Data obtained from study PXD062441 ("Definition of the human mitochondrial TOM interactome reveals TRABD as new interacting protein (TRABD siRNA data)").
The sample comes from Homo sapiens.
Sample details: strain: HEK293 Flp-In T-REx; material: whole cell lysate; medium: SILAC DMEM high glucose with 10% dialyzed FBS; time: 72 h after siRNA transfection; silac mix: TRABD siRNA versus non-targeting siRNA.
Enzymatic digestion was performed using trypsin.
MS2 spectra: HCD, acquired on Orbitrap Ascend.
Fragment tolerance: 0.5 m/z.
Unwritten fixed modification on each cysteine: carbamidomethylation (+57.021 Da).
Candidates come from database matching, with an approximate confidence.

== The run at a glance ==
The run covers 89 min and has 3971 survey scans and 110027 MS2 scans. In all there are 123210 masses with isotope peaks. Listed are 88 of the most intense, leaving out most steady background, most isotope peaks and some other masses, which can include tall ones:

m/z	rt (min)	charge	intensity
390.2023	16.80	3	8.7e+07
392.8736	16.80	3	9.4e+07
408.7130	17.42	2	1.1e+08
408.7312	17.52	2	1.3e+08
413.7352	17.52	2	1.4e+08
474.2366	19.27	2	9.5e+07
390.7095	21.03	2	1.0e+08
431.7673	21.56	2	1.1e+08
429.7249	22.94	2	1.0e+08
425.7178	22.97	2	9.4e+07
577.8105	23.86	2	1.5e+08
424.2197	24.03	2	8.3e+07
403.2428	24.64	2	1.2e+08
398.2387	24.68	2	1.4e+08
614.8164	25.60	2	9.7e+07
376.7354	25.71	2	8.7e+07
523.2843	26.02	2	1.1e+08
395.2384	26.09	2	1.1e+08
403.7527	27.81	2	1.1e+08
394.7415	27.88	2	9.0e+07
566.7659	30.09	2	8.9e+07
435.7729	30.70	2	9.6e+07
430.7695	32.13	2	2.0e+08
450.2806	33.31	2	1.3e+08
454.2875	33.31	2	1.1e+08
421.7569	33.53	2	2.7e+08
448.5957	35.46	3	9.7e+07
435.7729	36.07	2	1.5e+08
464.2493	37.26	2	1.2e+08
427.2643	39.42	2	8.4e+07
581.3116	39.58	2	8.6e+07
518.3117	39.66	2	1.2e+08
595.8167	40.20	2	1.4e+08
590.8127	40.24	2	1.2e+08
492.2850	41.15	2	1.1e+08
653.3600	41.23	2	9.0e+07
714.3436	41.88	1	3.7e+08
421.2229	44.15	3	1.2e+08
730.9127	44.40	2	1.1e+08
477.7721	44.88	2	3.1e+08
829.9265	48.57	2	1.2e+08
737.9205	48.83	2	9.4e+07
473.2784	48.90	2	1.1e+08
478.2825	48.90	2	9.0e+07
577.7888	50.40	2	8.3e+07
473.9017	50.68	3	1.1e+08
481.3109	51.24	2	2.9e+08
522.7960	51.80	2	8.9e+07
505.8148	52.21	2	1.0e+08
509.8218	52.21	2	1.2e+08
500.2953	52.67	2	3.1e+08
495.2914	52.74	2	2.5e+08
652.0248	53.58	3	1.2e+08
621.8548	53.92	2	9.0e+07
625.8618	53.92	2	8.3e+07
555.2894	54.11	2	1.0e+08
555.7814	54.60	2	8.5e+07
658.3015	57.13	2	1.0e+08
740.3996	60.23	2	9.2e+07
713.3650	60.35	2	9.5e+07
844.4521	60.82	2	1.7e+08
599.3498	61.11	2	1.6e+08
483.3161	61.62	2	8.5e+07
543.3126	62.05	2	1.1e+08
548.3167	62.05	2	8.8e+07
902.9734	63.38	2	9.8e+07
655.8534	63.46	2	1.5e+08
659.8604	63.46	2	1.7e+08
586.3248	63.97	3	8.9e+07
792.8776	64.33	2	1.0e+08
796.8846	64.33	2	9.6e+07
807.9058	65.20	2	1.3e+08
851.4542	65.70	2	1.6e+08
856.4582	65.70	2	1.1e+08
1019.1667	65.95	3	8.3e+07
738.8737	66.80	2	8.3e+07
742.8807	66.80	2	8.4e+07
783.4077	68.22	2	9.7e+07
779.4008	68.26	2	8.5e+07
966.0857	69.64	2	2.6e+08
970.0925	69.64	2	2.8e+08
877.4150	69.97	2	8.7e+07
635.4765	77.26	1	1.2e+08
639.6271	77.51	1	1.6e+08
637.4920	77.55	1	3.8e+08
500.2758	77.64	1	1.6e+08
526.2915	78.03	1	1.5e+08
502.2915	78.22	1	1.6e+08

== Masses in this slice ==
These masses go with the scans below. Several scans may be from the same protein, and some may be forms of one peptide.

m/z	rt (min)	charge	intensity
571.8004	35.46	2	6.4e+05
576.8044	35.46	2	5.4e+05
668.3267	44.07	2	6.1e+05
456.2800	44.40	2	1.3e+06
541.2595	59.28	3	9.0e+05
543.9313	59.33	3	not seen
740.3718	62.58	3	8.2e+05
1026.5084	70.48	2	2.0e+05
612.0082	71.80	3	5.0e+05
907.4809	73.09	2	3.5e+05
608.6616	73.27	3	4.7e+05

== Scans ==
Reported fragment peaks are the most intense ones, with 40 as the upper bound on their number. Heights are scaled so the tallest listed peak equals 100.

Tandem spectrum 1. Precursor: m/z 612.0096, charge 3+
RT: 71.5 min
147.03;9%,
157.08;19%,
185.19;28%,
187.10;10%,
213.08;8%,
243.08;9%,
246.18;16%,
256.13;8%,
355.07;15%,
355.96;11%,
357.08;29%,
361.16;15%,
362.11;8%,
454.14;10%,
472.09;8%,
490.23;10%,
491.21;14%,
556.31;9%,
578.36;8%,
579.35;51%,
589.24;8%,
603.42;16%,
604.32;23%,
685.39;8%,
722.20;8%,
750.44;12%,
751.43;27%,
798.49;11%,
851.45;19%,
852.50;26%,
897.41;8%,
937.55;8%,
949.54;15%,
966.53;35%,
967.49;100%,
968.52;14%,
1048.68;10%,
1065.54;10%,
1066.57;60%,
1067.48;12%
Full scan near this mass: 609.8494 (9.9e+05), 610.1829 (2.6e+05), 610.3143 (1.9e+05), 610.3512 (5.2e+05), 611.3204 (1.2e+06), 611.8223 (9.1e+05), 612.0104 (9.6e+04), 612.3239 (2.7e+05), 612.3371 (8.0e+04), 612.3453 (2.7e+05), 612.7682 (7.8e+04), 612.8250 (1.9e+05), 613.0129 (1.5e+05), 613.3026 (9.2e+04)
Assignments:
| m/z | ion |
|---|---|
| 185.19 | y1 |
| 243.08 | b2 |
| 556.31 | b5 |
| 579.35 | y5 |
| 685.39 | b6 |
| 798.49 | b7 |
| 897.41 | b8 |
| 937.55 | y9 |
Candidate: LEEIAELVASSLPSPLR(+10.01) - very high, 99%
From: Serine/threonine-protein phosphatase 4 regulatory subunit 3A (PPP4R3A, Q6IN85)

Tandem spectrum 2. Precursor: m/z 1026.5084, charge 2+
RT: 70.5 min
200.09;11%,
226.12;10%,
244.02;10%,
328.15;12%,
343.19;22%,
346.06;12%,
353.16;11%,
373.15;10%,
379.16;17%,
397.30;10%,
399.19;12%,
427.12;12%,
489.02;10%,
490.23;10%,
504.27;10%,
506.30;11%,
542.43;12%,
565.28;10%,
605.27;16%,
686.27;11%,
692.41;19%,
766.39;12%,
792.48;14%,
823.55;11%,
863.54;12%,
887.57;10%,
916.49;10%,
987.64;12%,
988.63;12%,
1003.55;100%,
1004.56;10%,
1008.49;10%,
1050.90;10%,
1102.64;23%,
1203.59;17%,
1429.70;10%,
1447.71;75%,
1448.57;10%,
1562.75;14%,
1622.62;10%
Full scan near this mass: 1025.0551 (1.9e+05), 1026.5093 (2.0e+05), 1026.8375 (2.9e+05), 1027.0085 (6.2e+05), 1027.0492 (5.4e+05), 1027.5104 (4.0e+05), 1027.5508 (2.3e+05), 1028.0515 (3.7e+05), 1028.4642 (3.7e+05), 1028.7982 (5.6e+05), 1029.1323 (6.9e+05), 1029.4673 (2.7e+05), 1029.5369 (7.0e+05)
Assignments:
| m/z | ion |
|---|---|
| 328.15 | y2-NH3 |
| 343.19 | b3 |
| 490.23 | b4 |
| 605.27 | b5 or y4 |
| 692.41 | y5 |
| 1003.55 | y8 |
| 1004.56 | y8 isotope |
| 1102.64 | y9 |
| 1203.59 | y10 |
| 1429.70 | b13-H2O |
| 1447.71 | y12 or b13 |
| 1562.75 | y13 |
Candidate: VDQFDPFTVPTISFICR(+10.01) - very high, 99%
From: DNA primase small subunit (PRIM1, P49642)

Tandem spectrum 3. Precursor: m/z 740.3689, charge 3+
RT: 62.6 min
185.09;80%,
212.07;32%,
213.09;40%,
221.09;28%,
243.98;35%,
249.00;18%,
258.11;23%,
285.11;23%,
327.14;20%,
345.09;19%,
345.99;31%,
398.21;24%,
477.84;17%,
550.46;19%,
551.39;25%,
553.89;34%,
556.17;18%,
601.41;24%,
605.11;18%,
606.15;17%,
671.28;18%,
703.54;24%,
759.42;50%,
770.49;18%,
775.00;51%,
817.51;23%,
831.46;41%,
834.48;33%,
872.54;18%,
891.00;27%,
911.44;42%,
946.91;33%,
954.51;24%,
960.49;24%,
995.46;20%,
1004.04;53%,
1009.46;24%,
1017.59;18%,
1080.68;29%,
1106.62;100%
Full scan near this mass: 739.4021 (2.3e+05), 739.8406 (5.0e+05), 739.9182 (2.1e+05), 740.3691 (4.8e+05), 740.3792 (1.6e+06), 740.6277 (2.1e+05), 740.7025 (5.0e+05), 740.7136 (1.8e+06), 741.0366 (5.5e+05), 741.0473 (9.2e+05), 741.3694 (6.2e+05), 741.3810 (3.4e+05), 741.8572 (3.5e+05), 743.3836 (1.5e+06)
Assignments: none made
Candidate: unidentified

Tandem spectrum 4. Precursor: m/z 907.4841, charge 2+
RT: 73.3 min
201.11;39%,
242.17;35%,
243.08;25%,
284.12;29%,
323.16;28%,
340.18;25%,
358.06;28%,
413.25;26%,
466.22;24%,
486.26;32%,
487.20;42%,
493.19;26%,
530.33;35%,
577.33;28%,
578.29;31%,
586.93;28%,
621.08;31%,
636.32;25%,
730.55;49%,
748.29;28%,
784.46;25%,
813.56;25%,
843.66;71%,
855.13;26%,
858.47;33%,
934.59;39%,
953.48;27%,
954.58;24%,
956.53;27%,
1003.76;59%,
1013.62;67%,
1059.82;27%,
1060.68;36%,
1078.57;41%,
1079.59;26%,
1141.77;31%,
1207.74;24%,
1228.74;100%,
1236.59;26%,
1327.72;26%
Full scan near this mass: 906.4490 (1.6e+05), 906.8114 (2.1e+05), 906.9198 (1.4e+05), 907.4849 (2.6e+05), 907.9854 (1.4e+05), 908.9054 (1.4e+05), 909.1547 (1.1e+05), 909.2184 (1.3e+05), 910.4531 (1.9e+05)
Assignments:
| m/z | ion |
|---|---|
| 201.11 | a2 |
| 340.18 | b3-H2O |
| 358.06 | b3 |
| 413.25 | y8-H2O++ |
| 487.20 | b4 |
| 530.33 | y5 |
| 730.55 | y7 |
| 784.46 | b7-NH3 |
| 843.66 | y8 |
| 858.47 | b8 |
| 953.48 | b9-H2O |
| 956.53 | y9 |
| 1013.62 | y10 |
| 1141.77 | y11 |
| 1228.74 | y12 |
| 1327.72 | y13 |
Candidate: DIEEVSQGLLSLLGANR - very high, 99%
From: Kinetochore protein Spc24 (SPC24, Q8NBT2)

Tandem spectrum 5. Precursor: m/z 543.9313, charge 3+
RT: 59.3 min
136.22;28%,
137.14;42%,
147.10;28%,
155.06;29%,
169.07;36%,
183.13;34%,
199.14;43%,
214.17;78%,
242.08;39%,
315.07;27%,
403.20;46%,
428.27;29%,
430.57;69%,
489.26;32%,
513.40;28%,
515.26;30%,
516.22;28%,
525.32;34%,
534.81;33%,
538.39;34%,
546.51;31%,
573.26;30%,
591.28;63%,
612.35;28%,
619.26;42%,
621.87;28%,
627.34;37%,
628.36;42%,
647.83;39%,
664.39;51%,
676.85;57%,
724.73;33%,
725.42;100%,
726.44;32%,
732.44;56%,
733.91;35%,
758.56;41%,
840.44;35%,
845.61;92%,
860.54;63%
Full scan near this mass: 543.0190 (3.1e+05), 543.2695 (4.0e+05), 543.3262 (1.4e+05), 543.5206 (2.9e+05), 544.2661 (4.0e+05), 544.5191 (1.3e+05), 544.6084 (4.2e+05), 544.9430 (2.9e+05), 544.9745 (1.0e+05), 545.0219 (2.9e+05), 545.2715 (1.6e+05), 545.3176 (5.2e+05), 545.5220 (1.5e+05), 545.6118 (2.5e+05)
Assignments:
| m/z | ion |
|---|---|
| 136.22 | immonium Y |
| 137.14 | y1-H2O |
| 155.06 | y1 |
| 315.07 | y2 |
| 428.27 | y3 |
| 489.26 | y8++ |
| 515.26 | y4 |
| 619.26 | y10++ |
| 628.36 | y5 |
| 676.85 | y11++ |
| 725.42 | y6 |
| 726.44 | y6 isotope |
| 733.91 | y12++ |
| 840.44 | y7 |
Candidate: YNDFLHDPLSLCK(+8.01) - very high, 99%
From: Putative phospholipase B-like 2 (PLBD2, Q8NHP8)

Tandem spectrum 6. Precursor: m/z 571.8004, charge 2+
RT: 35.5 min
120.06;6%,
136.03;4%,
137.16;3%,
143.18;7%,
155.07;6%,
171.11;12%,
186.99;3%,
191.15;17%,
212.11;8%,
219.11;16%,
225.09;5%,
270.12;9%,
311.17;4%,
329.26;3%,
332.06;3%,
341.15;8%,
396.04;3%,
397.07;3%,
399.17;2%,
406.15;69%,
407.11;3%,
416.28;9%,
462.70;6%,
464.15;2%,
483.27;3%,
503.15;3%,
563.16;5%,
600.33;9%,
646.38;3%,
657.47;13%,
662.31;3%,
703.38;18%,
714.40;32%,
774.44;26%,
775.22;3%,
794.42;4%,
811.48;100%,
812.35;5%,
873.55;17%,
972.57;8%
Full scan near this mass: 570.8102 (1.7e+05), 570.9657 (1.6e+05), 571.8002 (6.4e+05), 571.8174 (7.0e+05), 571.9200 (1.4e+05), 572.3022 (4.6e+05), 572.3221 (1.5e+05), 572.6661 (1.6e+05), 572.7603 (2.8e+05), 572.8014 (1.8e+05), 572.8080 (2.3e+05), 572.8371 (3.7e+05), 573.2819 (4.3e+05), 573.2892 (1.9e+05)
Assignments:
| m/z | ion |
|---|---|
| 120.06 | immonium F |
| 191.15 | a2 |
| 219.11 | b2 |
| 329.26 | y7++ |
| 399.17 | y4-NH3 |
| 406.15 | y9++ |
| 416.28 | y4 |
| 462.70 | y10++ |
| 600.33 | y6 |
| 657.47 | y7 |
| 714.40 | y8 |
| 794.42 | y9-NH3 |
| 811.48 | y9 |
| 812.35 | y9 isotope |
Candidate: AFIPGGPSPGSR - very high, 99%
From: Putative phospholipase B-like 2 (PLBD2, Q8NHP8)

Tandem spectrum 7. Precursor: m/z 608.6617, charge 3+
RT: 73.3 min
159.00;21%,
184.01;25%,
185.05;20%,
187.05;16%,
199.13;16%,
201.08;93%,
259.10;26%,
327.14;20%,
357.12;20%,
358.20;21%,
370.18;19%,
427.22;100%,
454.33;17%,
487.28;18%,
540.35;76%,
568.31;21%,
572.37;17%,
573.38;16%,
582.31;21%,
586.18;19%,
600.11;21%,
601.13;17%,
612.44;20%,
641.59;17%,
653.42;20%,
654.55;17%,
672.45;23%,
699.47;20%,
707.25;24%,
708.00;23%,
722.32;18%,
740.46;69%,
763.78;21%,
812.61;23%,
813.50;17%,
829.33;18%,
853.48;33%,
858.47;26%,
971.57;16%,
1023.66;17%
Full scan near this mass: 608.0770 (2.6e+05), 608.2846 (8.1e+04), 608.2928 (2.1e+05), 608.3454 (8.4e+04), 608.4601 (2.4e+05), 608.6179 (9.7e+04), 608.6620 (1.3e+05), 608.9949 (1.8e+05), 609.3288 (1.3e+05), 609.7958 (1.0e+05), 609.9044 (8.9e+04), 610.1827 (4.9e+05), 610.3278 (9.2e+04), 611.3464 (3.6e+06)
Against scan 4, the neutral mass is about 10.01 Da heavier. The peaks in common include scan 4's b3, b4 and b8. Moved by the same mass: that scan's y5 to 540.35, y7 to 740.46, y8 to 853.48, y10 to 1023.66.
Assignments:
| m/z | ion |
|---|---|
| 201.08 | a2 |
| 358.20 | b3 |
| 370.18 | y3 |
| 427.22 | y4 |
| 487.28 | b4 |
| 540.35 | y5 |
| 568.31 | b5-H2O |
| 586.18 | b5 or b11++ |
| 653.42 | y6 |
| 699.47 | b13++ |
| 740.46 | y7 |
| 853.48 | y8 |
| 858.47 | b8 |
| 971.57 | b9 |
| 1023.66 | y10 |
Candidate: DIEEVSQGLLSLLGANR(+10.01) - very high, 99%
From: Kinetochore protein Spc24 (SPC24, Q8NBT2)

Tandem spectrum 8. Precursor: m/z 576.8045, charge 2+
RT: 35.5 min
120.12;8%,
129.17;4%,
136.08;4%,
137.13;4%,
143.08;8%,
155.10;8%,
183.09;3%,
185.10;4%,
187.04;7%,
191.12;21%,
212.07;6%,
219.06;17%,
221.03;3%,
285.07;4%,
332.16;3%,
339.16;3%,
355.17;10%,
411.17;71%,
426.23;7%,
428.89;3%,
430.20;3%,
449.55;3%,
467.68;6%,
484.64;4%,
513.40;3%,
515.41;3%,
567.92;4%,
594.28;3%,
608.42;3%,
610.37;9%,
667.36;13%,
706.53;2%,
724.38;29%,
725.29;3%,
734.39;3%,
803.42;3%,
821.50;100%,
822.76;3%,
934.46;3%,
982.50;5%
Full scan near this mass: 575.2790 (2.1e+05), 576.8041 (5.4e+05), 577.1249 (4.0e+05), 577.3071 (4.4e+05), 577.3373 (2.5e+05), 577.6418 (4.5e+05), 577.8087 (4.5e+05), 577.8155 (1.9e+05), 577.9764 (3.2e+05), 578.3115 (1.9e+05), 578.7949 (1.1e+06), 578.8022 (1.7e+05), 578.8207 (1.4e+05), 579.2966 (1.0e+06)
Against scan 6, this peptide measures about 10.01 Da heavier. Recurring here: scan 6's b2. Shifted by that mass: that scan's y4 to 426.23, y6 to 610.37, y7 to 667.36, y8 to 724.38, y9 to 821.50.
Assignments:
| m/z | ion |
|---|---|
| 120.12 | immonium F |
| 185.10 | y1 |
| 191.12 | a2 |
| 219.06 | b2 |
| 332.16 | b3 |
| 411.17 | y9++ or b4-H2O |
| 426.23 | y4 |
| 513.40 | y5 |
| 567.92 | p-H2O++ |
| 610.37 | y6 |
| 667.36 | y7 |
| 724.38 | y8 |
| 725.29 | y8 isotope |
| 803.42 | y9-H2O |
| 821.50 | y9 |
| 934.46 | y10 |
Candidate: AFIPGGPSPGSR(+10.01) - very high, 99%
From: Putative phospholipase B-like 2 (PLBD2, Q8NHP8)

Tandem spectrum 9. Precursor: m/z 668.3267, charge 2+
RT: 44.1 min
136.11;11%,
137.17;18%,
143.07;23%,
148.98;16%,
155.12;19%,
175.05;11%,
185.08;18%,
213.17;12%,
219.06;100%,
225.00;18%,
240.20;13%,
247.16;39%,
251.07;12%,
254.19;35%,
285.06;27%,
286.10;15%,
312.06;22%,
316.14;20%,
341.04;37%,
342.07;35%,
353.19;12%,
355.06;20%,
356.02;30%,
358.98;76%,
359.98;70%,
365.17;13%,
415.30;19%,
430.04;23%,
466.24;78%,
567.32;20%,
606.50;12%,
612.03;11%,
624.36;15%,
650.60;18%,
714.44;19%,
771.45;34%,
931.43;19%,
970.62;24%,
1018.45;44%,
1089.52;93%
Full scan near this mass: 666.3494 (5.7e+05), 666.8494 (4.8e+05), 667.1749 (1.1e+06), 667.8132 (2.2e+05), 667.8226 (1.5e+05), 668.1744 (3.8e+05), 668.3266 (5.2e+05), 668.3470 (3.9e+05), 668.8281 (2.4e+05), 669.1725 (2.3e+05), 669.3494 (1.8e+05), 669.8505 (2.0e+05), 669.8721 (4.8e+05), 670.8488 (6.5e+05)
Assignments:
| m/z | ion |
|---|---|
| 137.17 | y1-H2O |
| 155.12 | y1 |
| 219.06 | a2 |
| 247.16 | b2 |
| 254.19 | y2 |
| 466.24 | y4 |
| 567.32 | y5 |
| 714.44 | y6 |
| 771.45 | y7 |
| 931.43 | y8 |
| 1018.45 | y9 |
| 1089.52 | y10 |
Candidate: FVASCGFTPDVK(+8.01) - very high, 99%
From: Transducin beta-like protein 2 (TBL2, Q9Y4P3)

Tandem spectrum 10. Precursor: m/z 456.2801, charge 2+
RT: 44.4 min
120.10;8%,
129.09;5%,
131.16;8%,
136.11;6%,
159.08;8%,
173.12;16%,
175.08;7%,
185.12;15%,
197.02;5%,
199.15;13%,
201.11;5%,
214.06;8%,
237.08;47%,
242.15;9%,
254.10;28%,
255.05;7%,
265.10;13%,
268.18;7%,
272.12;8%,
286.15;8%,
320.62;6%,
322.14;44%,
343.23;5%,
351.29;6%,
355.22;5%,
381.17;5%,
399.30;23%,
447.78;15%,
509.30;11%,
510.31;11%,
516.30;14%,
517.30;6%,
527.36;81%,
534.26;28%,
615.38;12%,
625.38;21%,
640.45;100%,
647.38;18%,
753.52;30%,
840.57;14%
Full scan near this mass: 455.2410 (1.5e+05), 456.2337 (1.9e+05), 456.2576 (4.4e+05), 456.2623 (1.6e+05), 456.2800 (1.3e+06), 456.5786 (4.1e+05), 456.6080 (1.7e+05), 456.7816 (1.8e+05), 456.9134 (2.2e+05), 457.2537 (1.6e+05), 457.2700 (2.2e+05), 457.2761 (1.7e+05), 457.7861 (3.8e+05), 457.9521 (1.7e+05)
Assignments:
| m/z | ion |
|---|---|
| 131.16 | a2 |
| 159.08 | b2 |
| 185.12 | y1 |
| 254.10 | b3-H2O |
| 268.18 | y2-H2O |
| 272.12 | b3 |
| 286.15 | y2 |
| 399.30 | y3 |
| 509.30 | y4-H2O |
| 510.31 | y4-NH3 |
| 527.36 | y4 |
| 640.45 | y5 |
| 753.52 | y6 |
| 840.57 | y7 |
Candidate: ASLLQLTR(+10.01) - very high, 99%
From: Kinetochore protein Spc24 (SPC24, Q8NBT2)

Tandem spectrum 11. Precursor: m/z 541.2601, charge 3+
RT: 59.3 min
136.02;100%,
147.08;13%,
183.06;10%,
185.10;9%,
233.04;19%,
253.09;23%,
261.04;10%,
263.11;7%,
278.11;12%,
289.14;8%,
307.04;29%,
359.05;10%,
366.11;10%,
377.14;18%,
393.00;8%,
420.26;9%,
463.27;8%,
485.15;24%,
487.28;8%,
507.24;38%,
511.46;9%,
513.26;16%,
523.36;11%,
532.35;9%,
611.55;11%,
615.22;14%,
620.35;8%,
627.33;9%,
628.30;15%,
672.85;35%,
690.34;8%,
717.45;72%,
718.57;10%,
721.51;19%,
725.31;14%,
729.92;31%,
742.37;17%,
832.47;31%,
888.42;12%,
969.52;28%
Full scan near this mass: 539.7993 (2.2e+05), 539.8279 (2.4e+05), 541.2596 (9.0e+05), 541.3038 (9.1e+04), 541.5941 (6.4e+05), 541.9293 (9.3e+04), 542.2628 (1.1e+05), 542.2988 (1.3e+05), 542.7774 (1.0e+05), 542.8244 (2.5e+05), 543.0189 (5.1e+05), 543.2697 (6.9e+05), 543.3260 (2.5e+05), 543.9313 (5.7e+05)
Relative to scan 5, the neutral mass is about 8.01 Da lighter. Moved by the same mass: scan 5's y1 to 147.08, y2 to 307.04, y3 to 420.26, y4 to 507.24, y5 to 620.35.
Assignments:
| m/z | ion |
|---|---|
| 136.02 | immonium Y |
| 147.08 | y1 |
| 261.04 | b2-NH3 |
| 278.11 | b2 |
| 289.14 | y2-H2O |
| 307.04 | y2 |
| 393.00 | b3 |
| 420.26 | y3 |
| 485.15 | y8++ |
| 487.28 | y12+++ |
| 507.24 | y4 |
| 615.22 | y10++ |
| 620.35 | y5 |
| 672.85 | y11++ |
| 717.45 | y6 |
| 718.57 | y6 isotope |
| 729.92 | y12++ |
| 832.47 | y7 |
| 969.52 | y8 |
Candidate: YNDFLHDPLSLCK - very high, 99%
From: Putative phospholipase B-like 2 (PLBD2, Q8NHP8)

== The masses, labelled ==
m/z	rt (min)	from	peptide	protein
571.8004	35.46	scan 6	AFIPGGPSPGSR	PLBD2
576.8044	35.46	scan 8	AFIPGGPSPGSR(+10.01)	PLBD2
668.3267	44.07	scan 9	FVASCGFTPDVK(+8.01)	TBL2
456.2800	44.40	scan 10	ASLLQLTR(+10.01)	SPC24
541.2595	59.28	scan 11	YNDFLHDPLSLCK	PLBD2
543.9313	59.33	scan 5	YNDFLHDPLSLCK(+8.01)	PLBD2
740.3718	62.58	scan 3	no label	-
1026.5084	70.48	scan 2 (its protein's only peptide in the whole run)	VDQFDPFTVPTISFICR(+10.01)	PRIM1 (rests on one peptide)
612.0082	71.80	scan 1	LEEIAELVASSLPSPLR(+10.01)	PPP4R3A
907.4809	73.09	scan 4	DIEEVSQGLLSLLGANR	SPC24
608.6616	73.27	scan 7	DIEEVSQGLLSLLGANR(+10.01)	SPC24

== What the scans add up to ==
- Scans 4, 7 and 10: 2 peptides of Kinetochore protein Spc24 (SPC24, Q8NBT2). These scans cover residues 6-22 and 99-106 of its 197 residues.
- Scans 5, 6, 8 and 11: 2 peptides of Putative phospholipase B-like 2 (PLBD2, Q8NHP8). These scans cover residues 385-396 and 481-493 of its 589 residues.